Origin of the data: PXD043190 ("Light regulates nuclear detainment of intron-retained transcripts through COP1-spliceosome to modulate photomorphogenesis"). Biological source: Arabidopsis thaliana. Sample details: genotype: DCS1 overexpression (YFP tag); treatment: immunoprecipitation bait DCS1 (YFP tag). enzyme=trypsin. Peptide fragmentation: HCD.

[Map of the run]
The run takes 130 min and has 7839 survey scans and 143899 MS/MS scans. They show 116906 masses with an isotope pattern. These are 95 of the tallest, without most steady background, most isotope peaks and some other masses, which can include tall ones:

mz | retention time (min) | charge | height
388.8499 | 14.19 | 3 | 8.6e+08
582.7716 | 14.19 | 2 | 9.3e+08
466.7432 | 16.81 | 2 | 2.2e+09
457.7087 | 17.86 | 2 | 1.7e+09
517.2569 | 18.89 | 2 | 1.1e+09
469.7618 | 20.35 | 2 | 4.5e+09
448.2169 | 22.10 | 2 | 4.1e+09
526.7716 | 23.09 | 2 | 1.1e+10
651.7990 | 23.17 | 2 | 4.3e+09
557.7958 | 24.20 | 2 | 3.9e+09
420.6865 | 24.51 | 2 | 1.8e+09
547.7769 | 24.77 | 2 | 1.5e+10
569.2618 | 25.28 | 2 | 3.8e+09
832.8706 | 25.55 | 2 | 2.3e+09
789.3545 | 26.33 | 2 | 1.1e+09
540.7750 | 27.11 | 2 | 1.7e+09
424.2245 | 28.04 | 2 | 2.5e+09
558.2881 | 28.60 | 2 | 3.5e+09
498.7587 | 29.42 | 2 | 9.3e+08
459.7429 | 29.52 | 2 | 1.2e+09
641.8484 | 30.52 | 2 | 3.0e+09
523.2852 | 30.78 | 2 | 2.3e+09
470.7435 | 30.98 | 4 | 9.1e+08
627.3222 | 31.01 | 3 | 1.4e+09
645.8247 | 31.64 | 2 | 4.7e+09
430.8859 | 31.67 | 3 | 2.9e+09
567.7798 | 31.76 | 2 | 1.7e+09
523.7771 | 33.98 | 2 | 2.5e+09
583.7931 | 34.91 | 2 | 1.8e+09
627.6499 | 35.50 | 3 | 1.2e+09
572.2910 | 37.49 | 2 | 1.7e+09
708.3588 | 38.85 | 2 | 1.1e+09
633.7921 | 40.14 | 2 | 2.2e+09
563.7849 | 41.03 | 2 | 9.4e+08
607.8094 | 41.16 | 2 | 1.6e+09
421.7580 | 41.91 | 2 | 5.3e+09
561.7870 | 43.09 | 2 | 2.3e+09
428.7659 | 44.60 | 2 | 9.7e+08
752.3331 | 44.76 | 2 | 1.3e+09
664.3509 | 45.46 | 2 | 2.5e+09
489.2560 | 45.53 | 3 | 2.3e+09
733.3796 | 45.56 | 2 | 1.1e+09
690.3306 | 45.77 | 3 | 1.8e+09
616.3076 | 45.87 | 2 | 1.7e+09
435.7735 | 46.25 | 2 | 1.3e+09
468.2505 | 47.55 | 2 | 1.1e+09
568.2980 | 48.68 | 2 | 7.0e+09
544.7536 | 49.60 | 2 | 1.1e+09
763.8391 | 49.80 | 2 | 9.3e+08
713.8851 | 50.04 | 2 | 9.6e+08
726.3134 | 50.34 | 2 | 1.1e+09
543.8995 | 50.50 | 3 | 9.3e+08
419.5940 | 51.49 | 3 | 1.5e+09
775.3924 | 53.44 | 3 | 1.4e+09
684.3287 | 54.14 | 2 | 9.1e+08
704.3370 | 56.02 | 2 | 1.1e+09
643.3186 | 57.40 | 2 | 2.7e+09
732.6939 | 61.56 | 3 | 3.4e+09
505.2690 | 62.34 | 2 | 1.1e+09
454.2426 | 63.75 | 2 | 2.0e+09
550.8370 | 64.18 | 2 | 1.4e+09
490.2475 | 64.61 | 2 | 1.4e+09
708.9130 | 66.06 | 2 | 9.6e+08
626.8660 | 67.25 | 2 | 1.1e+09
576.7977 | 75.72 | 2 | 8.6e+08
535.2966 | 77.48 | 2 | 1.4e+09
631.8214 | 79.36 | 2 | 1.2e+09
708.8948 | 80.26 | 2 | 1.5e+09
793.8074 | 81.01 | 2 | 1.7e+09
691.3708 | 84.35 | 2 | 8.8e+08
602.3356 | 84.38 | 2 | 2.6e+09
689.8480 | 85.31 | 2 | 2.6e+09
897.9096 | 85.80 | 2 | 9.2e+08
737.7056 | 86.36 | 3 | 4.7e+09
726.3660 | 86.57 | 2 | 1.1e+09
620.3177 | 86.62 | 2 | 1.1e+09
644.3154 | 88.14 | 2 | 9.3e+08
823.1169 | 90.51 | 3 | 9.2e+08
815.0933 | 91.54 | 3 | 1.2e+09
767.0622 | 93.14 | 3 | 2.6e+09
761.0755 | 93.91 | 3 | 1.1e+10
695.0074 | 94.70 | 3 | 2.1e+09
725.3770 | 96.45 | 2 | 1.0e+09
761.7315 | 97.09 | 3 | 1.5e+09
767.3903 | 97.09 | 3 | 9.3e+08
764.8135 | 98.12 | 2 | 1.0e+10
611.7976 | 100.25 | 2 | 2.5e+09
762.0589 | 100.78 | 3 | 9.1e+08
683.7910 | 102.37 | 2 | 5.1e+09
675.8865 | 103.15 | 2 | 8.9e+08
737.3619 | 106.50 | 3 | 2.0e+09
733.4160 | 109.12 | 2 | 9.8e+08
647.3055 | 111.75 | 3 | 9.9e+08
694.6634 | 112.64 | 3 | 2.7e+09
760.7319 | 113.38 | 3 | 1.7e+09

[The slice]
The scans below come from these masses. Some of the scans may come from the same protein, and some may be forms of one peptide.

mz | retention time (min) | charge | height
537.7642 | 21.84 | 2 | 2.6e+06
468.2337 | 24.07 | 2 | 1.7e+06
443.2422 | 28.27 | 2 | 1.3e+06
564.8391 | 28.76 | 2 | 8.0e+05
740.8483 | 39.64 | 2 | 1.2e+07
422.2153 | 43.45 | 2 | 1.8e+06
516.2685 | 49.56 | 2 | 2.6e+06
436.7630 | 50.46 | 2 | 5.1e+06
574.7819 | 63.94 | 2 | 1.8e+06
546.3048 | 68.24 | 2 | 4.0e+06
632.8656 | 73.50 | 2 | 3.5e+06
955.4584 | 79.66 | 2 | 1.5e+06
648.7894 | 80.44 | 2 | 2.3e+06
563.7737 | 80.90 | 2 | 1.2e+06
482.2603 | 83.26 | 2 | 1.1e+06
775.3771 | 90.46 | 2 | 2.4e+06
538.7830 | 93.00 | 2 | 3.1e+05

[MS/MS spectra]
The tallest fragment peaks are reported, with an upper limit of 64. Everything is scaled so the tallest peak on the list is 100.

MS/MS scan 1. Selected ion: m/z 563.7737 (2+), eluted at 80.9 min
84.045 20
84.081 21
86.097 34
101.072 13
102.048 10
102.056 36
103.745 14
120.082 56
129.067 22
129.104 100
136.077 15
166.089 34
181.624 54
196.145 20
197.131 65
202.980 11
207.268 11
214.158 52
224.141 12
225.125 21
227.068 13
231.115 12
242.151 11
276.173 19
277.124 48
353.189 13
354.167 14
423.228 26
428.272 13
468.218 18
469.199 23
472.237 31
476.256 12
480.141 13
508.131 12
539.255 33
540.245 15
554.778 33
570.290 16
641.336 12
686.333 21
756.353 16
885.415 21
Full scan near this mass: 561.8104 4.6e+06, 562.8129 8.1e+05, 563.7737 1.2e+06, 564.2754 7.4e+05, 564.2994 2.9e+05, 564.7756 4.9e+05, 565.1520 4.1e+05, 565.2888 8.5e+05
Peak assignments: 84.045 (Imm-E-H2O) | 84.081 (Imm-K-NH3) | 86.097 (Imm-L/I) | 101.072 (a1) | 102.056 (Imm-E) | 120.082 (Imm-F) | 166.089 (y1) | 214.158 (a2) | 224.141 (b2-H2O) | 225.125 (b2-NH3) | 242.151 (b2) | 276.173 (FK internal) | 277.124 (y2-H2O) | 353.189 (b3-H2O) | 354.167 (b3-NH3) | 423.228 (y3) | 468.218 (b4-H2O) | 469.199 (b4-NH3) | 472.237 (b8-H2O^2+) | 476.256 (AFKE internal) | 539.255 (b5-H2O) | 540.245 (b5-NH3) | 554.778 (p-H2O^2+) | 570.290 (y4) | 641.336 (y5) | 686.333 (b6-H2O) | 756.353 (y6) | 885.415 (y7)
Call: QIEDAFKEF [0.99]

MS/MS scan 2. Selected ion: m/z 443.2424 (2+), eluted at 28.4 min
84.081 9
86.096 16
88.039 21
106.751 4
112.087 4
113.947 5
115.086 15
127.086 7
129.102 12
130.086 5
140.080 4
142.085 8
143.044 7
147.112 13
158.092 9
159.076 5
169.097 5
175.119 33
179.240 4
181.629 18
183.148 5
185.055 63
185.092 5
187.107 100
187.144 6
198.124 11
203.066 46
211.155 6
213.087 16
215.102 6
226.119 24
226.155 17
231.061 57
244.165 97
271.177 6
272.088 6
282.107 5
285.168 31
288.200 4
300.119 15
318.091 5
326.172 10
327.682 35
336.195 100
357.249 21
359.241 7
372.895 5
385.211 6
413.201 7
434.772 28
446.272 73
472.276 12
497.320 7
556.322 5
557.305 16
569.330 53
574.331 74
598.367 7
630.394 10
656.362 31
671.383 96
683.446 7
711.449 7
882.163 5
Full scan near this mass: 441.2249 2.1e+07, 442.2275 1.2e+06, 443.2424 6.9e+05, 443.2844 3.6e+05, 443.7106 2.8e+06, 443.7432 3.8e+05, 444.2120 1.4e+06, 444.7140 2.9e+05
Peak assignments: 86.096 (Imm-L/I) | 88.039 (a1) | 112.087 (Imm-R-NH3) | 158.092 (y1-NH3) | 159.076 (SA internal) | 175.119 (y1) | 187.107 (a2) | 198.124 (PQ-CO internal) | 215.102 (b2) | 226.119 (PQ internal) | 271.177 (y2-NH3) | 288.200 (y2) | 327.682 (y6-NH3^2+) | 336.195 (y6^2+) | 359.241 (y3) | 446.272 (y4) | 556.322 (y5-H2O) | 557.305 (y5-NH3) | 574.331 (y5) | 671.383 (y6)
Call: DVPQSALR [0.99]
Another precursor seems to contribute: DDSPDLPK, charge 2, m/z 443.71; its peaks: 147.112 (y1) | 231.061 (b2) | 244.165 (y2) | 318.091 (b3) | 357.249 (y3) | 472.276 (y4) | 569.330 (y5) | 656.362 (y6)

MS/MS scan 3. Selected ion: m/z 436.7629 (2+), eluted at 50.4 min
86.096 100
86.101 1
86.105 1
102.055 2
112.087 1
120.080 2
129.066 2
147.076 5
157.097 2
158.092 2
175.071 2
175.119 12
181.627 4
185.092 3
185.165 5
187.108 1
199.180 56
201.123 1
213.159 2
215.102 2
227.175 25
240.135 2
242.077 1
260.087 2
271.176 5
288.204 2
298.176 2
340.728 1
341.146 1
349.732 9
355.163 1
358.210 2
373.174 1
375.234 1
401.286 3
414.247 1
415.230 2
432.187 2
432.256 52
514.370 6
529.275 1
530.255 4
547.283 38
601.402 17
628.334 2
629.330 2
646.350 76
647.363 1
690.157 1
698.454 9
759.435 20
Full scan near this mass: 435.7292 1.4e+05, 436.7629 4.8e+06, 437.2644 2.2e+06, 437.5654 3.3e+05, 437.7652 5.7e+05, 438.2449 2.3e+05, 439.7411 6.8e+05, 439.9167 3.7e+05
Peak assignments: 86.096 (Imm-L/I) | 112.087 (Imm-R-NH3) | 158.092 (y1-NH3) | 175.119 (y1) | 185.165 (LV-CO internal) | 187.108 (VD-CO internal) | 199.180 (a2) | 201.123 (SL internal) | 213.159 (LV internal) | 215.102 (VD internal) | 227.175 (b2) | 242.077 (DGS-H2O internal) | 260.087 (DGS internal) | 271.176 (y2-NH3) | 288.204 (y2) | 358.210 (y3-NH3) | 373.174 (DGSL internal) | 375.234 (y3) | 414.247 (y4-H2O) | 415.230 (y4-NH3) | 432.256 (y4) | 529.275 (y5-H2O) | 530.255 (y5-NH3) | 547.283 (y5) | 629.330 (y6-NH3) | 646.350 (y6) | 759.435 (y7)
Call: ILVDGSLR [0.99]
Another precursor seems to contribute: SSPSLLLR, charge 2, m/z 436.76; its peaks: 175.071 (b2) | 401.286 (y3) | 514.370 (y4) | 601.402 (y5) | 698.454 (y6)

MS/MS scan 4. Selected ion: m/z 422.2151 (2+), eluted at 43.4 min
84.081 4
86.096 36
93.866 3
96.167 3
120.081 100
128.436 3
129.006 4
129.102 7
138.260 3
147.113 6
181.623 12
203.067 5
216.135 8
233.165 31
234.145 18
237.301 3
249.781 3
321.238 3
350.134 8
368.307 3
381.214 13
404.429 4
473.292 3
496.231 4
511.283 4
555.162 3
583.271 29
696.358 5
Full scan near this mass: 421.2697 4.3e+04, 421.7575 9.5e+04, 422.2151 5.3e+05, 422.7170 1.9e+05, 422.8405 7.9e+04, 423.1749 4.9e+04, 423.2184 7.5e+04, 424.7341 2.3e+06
Peak assignments: 84.081 (Imm-K-NH3) | 86.096 (Imm-L/I) | 120.081 (Imm-F) | 129.102 (y1-H2O) | 147.113 (y1) | 203.067 (SD internal) | 216.135 (y2-H2O) | 233.165 (a2) | 234.145 (y2) | 350.134 (SDF internal) | 381.214 (y3) | 583.271 (y5) | 696.358 (y6)
Call: FISDFSK [0.99]

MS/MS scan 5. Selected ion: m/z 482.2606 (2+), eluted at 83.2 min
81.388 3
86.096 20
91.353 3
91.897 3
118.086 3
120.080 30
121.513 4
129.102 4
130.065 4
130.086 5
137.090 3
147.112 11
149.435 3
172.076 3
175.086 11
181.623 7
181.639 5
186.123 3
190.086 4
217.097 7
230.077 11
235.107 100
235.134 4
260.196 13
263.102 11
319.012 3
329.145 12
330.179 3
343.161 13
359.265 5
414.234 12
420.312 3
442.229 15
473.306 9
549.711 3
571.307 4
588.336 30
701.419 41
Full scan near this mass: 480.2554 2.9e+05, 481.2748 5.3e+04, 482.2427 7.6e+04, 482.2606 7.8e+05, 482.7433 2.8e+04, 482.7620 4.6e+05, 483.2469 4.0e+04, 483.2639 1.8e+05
Peak assignments: 86.096 (Imm-L/I) | 120.080 (Imm-F) | 129.102 (y1-H2O) | 130.086 (y1-NH3) | 147.112 (y1) | 230.077 (DN internal) | 235.107 (a2) | 260.196 (y2) | 263.102 (b2) | 329.145 (DNV internal) | 343.161 (IDN internal) | 359.265 (y3) | 442.229 (IDNV internal) | 473.306 (y4) | 571.307 (y5-NH3) | 588.336 (y5) | 701.419 (y6)
Call: DFIDNVIK [0.99]

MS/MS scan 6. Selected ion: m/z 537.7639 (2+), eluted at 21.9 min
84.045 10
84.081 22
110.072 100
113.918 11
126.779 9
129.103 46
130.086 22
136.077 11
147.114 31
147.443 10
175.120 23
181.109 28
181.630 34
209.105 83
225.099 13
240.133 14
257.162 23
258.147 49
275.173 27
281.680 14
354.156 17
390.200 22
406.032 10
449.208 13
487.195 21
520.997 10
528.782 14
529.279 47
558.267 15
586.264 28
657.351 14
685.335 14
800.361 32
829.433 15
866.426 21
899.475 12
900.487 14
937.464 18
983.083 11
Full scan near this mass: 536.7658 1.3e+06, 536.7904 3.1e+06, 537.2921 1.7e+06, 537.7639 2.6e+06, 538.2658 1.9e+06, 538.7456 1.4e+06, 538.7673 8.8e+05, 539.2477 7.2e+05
Peak assignments: 84.045 (Imm-Q-NH3) | 84.081 (Imm-K-NH3) | 110.072 (Imm-H) | 129.103 (y1-H2O) | 130.086 (y1-NH3) | 136.077 (Imm-Y) | 147.114 (y1) | 181.109 (a2) | 209.105 (b2) | 257.162 (y2-H2O) | 258.147 (y2-NH3) | 275.173 (y2) | 354.156 (b3-H2O) | 390.200 (y3) | 449.208 (AYDV internal) | 487.195 (b4) | 558.267 (a5) | 586.264 (b5) | 685.335 (b6) | 800.361 (b7) | 866.426 (y7) | 937.464 (y8)
Call: HAYDVVDQK [0.99]

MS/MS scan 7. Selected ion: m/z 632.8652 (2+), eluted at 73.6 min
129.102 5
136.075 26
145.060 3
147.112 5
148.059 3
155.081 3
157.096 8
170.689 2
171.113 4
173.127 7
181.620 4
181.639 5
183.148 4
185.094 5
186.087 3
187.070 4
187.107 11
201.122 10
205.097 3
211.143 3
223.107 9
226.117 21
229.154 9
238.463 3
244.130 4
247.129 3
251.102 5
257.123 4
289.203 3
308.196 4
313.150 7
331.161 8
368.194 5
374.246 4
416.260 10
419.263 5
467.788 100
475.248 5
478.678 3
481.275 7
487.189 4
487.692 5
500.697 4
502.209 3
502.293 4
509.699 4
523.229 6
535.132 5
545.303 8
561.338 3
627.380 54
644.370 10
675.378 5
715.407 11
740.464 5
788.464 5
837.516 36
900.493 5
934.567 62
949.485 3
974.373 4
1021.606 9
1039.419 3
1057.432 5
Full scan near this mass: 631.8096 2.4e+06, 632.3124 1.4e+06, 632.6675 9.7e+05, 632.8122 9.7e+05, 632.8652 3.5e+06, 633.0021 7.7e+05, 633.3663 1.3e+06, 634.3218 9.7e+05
Peak assignments: 129.102 (y1-H2O) | 145.060 (b2) | 147.112 (y1) | 155.081 (PG internal) | 157.096 (GV internal) | 183.148 (PL-CO internal) | 187.107 (SV internal) | 211.143 (PL internal) | 226.117 (b3-H2O) | 244.130 (b3) | 308.196 (PPL internal) | 313.150 (b4-H2O) | 331.161 (b4) | 368.194 (PGVN internal) | 419.263 (y8^2+) | 467.788 (y9^2+) | 481.275 (PGVNI internal) | 502.293 (y10-H2O^2+) | 561.338 (PPLPGV internal) | 627.380 (y6) | 740.464 (y7) | 837.516 (y8) | 934.567 (y9) | 1021.606 (y10)
Call: GSVSPPLPGVNIK [0.99]

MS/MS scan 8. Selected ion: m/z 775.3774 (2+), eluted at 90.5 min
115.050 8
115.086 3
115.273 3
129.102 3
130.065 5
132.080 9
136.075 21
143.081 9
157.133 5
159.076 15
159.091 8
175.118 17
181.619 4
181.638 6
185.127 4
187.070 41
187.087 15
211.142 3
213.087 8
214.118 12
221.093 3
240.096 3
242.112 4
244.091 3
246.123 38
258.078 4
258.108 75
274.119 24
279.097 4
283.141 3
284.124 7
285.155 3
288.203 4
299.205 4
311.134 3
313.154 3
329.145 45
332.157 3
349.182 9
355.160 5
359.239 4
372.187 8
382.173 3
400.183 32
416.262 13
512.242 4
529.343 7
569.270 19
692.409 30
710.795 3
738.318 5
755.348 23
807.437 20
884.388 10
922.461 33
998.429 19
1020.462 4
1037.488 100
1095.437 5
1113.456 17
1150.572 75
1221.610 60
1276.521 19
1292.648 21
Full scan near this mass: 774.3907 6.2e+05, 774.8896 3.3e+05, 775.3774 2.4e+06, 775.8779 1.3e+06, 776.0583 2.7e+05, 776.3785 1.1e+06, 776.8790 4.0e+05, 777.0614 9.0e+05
Peak assignments: 115.086 (AA-CO internal) | 136.075 (Imm-Y) | 143.081 (AA internal) | 157.133 (AI-CO internal) | 159.076 (a2) | 175.118 (y1) | 185.127 (AI internal) | 187.070 (b2) | 214.118 (AAA internal) | 240.096 (b3-H2O) | 258.108 (b3) | 279.097 (DY internal) | 285.155 (AAAA internal) | 288.203 (y2) | 311.134 (b4-H2O) | 329.145 (b4) | 359.239 (y3) | 372.187 (a5) | 382.173 (b5-H2O) | 400.183 (b5) | 416.262 (y4) | 529.343 (y5) | 692.409 (y6) | 807.437 (y7) | 922.461 (y8) | 1020.462 (y9-NH3) | 1037.488 (y9) | 1150.572 (y10) | 1221.610 (y11) | 1292.648 (y12)
Call: DAAAAIDDDYLGAIR [0.99]

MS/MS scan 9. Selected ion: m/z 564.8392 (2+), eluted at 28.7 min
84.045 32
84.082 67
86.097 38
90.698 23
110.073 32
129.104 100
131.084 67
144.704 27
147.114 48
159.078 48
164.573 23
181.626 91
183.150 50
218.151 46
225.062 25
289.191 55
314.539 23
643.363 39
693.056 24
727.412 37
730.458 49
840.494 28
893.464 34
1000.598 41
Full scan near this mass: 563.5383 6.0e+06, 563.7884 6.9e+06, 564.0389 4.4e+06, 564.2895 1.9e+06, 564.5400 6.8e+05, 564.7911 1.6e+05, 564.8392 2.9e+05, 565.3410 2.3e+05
Peak assignments: 84.082 (Imm-K-NH3) | 86.097 (Imm-L/I) | 129.104 (y1-H2O) | 147.114 (y1) | 218.151 (y2) | 289.191 (y3) | 727.412 (b7) | 730.458 (y7) | 840.494 (b8) | 1000.598 (y10)
Call: KGNVINTIAAK [0.99]

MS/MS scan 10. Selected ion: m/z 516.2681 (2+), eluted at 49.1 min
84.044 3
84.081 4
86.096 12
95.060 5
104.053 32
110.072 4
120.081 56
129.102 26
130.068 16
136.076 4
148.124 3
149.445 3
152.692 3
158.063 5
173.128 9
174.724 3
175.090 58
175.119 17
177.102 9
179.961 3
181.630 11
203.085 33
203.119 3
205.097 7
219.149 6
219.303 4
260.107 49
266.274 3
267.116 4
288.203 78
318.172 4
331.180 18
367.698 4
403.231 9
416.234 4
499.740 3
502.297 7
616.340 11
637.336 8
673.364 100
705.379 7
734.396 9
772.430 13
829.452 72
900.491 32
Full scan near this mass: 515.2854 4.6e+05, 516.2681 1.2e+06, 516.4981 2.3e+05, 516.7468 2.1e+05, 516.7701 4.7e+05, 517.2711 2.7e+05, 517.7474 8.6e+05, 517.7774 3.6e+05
Peak assignments: 86.096 (Imm-L/I) | 104.053 (Imm-M) | 175.090 (a2) | 175.119 (y1) | 203.085 (b2) | 260.107 (b3) | 288.203 (y2) | 403.231 (y3) | 502.297 (y4) | 616.340 (y5) | 673.364 (y6) | 772.430 (y7) | 829.452 (y8) | 900.491 (y9)
Call: MAGVGNVDIR [0.99]

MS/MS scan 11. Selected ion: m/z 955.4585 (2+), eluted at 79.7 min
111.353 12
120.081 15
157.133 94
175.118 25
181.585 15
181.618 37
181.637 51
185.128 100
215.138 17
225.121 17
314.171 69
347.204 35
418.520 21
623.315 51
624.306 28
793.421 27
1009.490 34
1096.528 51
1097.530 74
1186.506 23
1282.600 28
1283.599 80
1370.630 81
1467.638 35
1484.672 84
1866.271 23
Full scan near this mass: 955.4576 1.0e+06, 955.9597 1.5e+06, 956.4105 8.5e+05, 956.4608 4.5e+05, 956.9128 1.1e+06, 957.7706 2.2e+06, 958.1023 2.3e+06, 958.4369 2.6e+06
Peak assignments: 120.081 (Imm-F) | 157.133 (a2) | 175.118 (y1) | 185.128 (b2) | 314.171 (b3) | 347.204 (y3) | 623.315 (y5) | 793.421 (y7) | 1009.490 (y9) | 1096.528 (y10) | 1282.600 (y12)
Call: AIELNSGESSEAVFEATR [0.99]

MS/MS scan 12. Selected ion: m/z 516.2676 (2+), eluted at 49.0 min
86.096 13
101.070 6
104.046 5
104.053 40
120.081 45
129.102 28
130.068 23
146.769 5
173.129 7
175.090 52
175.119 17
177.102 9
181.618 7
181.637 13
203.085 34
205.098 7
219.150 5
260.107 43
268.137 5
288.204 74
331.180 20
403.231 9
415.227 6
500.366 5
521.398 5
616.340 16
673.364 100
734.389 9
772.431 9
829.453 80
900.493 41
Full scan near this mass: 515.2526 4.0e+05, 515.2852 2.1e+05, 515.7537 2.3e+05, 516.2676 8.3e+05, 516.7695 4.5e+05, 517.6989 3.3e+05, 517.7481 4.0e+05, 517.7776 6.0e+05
Same precursor as scan 10 and at about the same time. The peaks in common include that scan's y1, y2, y3, y5, y6, y7, y8 and y9.
Peak assignments: 86.096 (Imm-L/I) | 104.053 (Imm-M) | 175.090 (a2) | 175.119 (y1) | 203.085 (b2) | 260.107 (b3) | 288.204 (y2) | 403.231 (y3) | 415.227 (y8^2+) | 616.340 (y5) | 673.364 (y6) | 772.431 (y7) | 829.453 (y8) | 900.493 (y9)
Call: MAGVGNVDIR [0.99]

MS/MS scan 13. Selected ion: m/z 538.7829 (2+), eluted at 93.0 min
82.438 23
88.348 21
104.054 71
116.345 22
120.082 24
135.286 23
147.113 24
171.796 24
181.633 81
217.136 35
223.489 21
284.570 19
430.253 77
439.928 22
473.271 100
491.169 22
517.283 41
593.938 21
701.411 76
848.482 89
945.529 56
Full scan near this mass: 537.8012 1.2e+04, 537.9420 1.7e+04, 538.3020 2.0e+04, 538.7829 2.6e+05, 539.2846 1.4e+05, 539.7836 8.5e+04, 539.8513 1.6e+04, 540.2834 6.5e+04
Peak assignments: 104.054 (Imm-M) | 120.082 (Imm-F) | 147.113 (y1) | 430.253 (y3) | 473.271 (y8^2+) | 517.283 (y4) | 701.411 (y6) | 848.482 (y7) | 945.529 (y8)
Call: MPFAISPWK [0.99]

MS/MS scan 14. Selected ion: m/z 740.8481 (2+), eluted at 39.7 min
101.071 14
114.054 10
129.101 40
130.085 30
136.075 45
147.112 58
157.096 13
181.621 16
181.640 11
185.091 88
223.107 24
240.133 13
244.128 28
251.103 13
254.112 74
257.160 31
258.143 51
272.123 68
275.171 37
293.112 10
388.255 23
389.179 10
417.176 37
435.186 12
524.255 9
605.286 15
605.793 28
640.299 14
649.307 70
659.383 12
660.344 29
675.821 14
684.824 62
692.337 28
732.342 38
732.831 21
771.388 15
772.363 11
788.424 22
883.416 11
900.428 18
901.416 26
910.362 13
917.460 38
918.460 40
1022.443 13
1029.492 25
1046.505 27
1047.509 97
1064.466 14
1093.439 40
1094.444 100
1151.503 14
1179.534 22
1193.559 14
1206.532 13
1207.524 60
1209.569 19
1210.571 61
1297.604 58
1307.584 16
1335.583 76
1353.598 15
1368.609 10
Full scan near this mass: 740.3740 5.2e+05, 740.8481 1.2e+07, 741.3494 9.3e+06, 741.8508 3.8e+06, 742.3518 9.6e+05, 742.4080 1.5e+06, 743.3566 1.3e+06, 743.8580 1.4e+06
Peak assignments: 101.071 (Imm-Q) | 114.054 (b1) | 129.101 (y1-H2O) | 130.085 (y1-NH3) | 136.075 (Imm-Y) | 147.112 (y1) | 157.096 (a2) | 185.091 (b2) | 223.107 (SY-CO internal) | 244.128 (a3) | 251.103 (SY internal) | 254.112 (b3-H2O) | 257.160 (y2-H2O) | 258.143 (y2-NH3) | 272.123 (b3) | 275.171 (y2) | 293.112 (YE internal) | 388.255 (y3) | 417.176 (b4-H2O) | 435.186 (b4) | 605.286 (y9^2+) | 640.299 (y10-NH3^2+) | 659.383 (y5) | 675.821 (y11-NH3^2+) | 732.342 (p-NH3^2+) | 771.388 (y6-NH3) | 788.424 (y6) | 900.428 (y7-NH3) | 917.460 (y7) | 918.460 (y7 isotope) | 1029.492 (y8-NH3) | 1046.505 (y8) | 1093.439 (b9) | 1206.532 (b10) | 1209.569 (y9)
Call: (+42.01)-AASYEEERDIQK [0.99]

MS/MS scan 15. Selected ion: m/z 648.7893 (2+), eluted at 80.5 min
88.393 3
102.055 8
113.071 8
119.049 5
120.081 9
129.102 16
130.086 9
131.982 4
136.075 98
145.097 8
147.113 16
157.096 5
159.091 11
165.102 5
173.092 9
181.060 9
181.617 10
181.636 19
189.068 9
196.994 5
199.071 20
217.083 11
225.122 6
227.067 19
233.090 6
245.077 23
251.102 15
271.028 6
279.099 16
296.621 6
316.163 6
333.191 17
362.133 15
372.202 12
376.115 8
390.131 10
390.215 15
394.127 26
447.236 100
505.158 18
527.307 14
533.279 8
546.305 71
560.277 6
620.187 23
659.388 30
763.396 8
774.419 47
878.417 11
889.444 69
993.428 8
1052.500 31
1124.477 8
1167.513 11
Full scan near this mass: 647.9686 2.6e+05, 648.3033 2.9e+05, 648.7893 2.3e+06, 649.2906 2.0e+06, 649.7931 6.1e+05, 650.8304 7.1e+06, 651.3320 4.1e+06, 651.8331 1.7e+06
Peak assignments: 102.055 (a1) | 129.102 (y1-H2O) | 130.086 (y1-NH3) | 136.075 (Imm-Y) | 147.113 (y1) | 157.096 (VG internal) | 159.091 (Imm-W) | 217.083 (a2) | 227.067 (b2-H2O) | 245.077 (b2) | 251.102 (DY-CO internal) | 279.099 (DY internal) | 316.163 (y2-NH3) | 333.191 (y2) | 372.202 (y3-H2O) | 390.131 (b3-H2O) | 390.215 (y3) | 394.127 (DYD internal) | 447.236 (y4) | 505.158 (b4-H2O) | 546.305 (y5) | 620.187 (b5-H2O) | 659.388 (y6) | 774.419 (y7) | 889.444 (y8) | 1052.500 (y9) | 1167.513 (y10)
Call: EDYDDIVGGWK [0.99]

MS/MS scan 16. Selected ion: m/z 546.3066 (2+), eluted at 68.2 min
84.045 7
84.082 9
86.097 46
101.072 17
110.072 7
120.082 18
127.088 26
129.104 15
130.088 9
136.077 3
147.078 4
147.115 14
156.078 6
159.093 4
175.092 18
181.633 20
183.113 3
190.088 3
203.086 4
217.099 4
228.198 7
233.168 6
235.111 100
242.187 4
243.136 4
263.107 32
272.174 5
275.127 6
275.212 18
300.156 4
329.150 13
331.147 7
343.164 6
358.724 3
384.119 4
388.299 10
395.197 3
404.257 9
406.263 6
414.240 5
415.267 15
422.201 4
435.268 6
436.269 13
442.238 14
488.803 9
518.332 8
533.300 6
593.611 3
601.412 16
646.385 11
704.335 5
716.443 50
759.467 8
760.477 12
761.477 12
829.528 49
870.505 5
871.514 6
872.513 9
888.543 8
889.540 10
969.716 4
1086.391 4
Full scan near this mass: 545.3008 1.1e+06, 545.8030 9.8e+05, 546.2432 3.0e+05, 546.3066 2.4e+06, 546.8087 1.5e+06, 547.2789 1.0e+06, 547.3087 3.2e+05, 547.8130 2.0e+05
Against scan 5, the neutral mass is about 128.09 Da heavier. The peaks in common include scan 5's b2 and y1. Shifted by that mass: that scan's y4 to 601.412 (y5 here), y5 to 716.443 (y6 here), y6 to 829.528 (y7 here).
Peak assignments: 84.082 (Imm-K-NH3) | 86.097 (Imm-L/I) | 120.082 (Imm-F) | 129.104 (y1-H2O) | 130.088 (y1-NH3) | 147.115 (y1) | 235.111 (a2) | 263.107 (b2) | 275.212 (y2) | 329.150 (DNV internal) | 343.164 (IDN internal) | 358.724 (y6^2+) | 388.299 (y3) | 406.263 (y7-H2O^2+) | 415.267 (y7^2+) | 442.238 (IDNV internal) | 488.803 (y8^2+) | 601.412 (y5) | 704.335 (b6) | 716.443 (y6) | 829.528 (y7)
Call: DFIDNVIKK [0.99]

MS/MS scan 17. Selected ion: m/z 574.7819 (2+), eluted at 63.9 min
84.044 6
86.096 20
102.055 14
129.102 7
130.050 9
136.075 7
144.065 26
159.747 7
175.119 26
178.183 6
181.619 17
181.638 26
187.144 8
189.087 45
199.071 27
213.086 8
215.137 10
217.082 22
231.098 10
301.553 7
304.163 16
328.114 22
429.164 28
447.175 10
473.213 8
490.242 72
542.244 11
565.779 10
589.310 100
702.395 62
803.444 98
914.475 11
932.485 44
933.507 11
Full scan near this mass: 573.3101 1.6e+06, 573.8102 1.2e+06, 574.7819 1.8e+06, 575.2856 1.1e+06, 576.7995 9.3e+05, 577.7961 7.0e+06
Peak assignments: 84.044 (Imm-E-H2O) | 86.096 (Imm-L/I) | 102.055 (Imm-E) | 175.119 (y1) | 187.144 (TL-CO internal) | 189.087 (a2) | 199.071 (b2-H2O) | 213.086 (TE-H2O internal) | 215.137 (TL internal) | 217.082 (b2) | 231.098 (TE internal) | 304.163 (y2) | 328.114 (b3-H2O) | 429.164 (b4-H2O) | 447.175 (b4) | 473.213 (y3-NH3) | 490.242 (y3) | 542.244 (b5-H2O) | 565.779 (p-H2O^2+) | 589.310 (y4) | 702.395 (y5) | 803.444 (y6) | 914.475 (y7-H2O) | 932.485 (y7)
Call: DTETLVWER [0.99]

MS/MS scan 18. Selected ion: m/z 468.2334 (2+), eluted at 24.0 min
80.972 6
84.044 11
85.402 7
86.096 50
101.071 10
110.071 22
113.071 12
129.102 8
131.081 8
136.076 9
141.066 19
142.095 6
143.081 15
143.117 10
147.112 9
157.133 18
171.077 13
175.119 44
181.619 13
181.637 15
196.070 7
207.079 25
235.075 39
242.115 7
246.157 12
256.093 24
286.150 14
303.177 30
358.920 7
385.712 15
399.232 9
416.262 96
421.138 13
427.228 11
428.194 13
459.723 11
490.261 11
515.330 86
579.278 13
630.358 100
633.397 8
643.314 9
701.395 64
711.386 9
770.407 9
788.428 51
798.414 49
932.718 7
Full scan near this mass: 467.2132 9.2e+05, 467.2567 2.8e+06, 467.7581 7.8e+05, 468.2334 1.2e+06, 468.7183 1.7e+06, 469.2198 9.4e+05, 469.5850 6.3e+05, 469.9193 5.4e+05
Peak assignments: 84.044 (Imm-Q-NH3) | 86.096 (Imm-L/I) | 101.071 (Imm-Q) | 171.077 (b2-CH4SO) | 175.119 (y1) | 207.079 (a2) | 235.075 (b2) | 242.115 (b3-CH4SO) | 286.150 (y2-NH3) | 303.177 (y2) | 385.712 (y7-H2O^2+) | 399.232 (y3-NH3) | 416.262 (y3) | 421.138 (b4) | 459.723 (p-NH3^2+) | 515.330 (y4) | 630.358 (y5) | 701.395 (y6) | 788.428 (y7)
Call: M(+15.99)SADVLQR [0.99]

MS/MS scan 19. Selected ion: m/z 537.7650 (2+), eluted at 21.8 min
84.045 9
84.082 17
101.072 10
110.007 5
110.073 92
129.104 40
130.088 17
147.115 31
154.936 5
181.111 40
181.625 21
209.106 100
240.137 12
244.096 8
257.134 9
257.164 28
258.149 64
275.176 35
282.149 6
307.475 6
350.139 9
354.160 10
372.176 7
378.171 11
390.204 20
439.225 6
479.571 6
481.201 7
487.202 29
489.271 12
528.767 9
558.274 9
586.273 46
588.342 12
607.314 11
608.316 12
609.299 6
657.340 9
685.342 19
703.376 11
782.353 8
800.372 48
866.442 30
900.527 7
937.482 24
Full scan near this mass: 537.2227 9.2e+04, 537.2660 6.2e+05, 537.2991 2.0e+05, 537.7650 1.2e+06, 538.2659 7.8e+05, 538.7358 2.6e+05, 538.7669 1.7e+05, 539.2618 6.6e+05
The same precursor as scan 6 and at about the same time. Shared peaks include scan 6's b5, b6, b7, y1, y2, y3, y7 and y8.
Peak assignments: 84.045 (Imm-Q-NH3) | 84.082 (Imm-K-NH3) | 101.072 (Imm-Q) | 110.073 (Imm-H) | 129.104 (y1-H2O) | 130.088 (y1-NH3) | 147.115 (y1) | 181.111 (a2) | 209.106 (b2) | 244.096 (DQ internal) | 257.164 (y2-H2O) | 258.149 (y2-NH3) | 275.176 (y2) | 350.139 (AYD internal) | 354.160 (b3-H2O) | 372.176 (b3) | 378.171 (YDV internal) | 390.204 (y3) | 487.202 (b4) | 489.271 (y4) | 528.767 (p-H2O^2+) | 558.274 (a5) | 586.273 (b5) | 588.342 (y5) | 685.342 (b6) | 703.376 (y6) | 782.353 (b7-H2O) | 800.372 (b7) | 866.442 (y7) | 937.482 (y8)
Call: HAYDVVDQK [0.99]

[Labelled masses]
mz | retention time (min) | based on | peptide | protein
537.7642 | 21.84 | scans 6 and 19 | HAYDVVDQK | NSP5
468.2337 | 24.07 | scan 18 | M(+15.99)SADVLQR | MDF20.5
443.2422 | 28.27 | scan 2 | DVPQSALR | MDF20.5
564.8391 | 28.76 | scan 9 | KGNVINTIAAK | hypothetical protein (A0A7G2EWY5)
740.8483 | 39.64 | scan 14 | (+42.01)-AASYEEERDIQK | NMT1
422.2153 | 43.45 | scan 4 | FISDFSK | NMT1 (or a close relative)
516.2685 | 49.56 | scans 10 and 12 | MAGVGNVDIR | VHA-F
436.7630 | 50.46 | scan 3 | ILVDGSLR | hypothetical protein (A0A7G2EWY5)
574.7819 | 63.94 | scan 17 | DTETLVWER | NSP5
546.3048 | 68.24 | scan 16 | DFIDNVIKK | NMT1
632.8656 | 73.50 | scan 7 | GSVSPPLPGVNIK | hypothetical protein (A0A7G2EWY5)
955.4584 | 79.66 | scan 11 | AIELNSGESSEAVFEATR | hypothetical protein (A0A7G2EWY5)
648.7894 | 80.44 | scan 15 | EDYDDIVGGWK | NMT1
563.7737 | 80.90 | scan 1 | QIEDAFKEF | VHA-F
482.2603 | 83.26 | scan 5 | DFIDNVIK | NMT1
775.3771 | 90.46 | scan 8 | DAAAAIDDDYLGAIR | MDF20.5
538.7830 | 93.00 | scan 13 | MPFAISPWK | RLT1

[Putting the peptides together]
- Scans 1, 10 and 12: 2 peptides of V-type proton ATPase subunit F (VHA-F, Q9ZQX4). These scans cover residues 29-38 and 54-62 of its 128 residues.
- Scans 2, 8 and 18: 3 peptides of Isopentenyl-diphosphate delta-isomerase (MDF20.5, Q9FM77). These scans cover residues 58-72, 74-81 and 193-200 of its 329 residues.
- Scans 3, 7, 9 and 11: 4 peptides of hypothetical protein (AT9943_LOCUS14298, A0A7G2EWY5). These scans cover residues 384-391, 731-741, 810-822 and 955-972 of its 1230 residues.
- Scans 4, 5, 14, 15 and 16: 5 peptides of Phosphoethanolamine N-methyltransferase 1 (NMT1, Q9FR44). These scans cover residues 2-13, 82-90 and 453-470 of its 491 residues. 1 of the peptides could also come from a close relative.
- Scans 6, 17 and 19: 2 peptides of Thiohydroximate-O-sulfate sulfur/sulfate-lyase (nitrile-forming) NSP5 (NSP5, Q93XW5). These scans cover residues 151-159 and 262-270 of its 326 residues.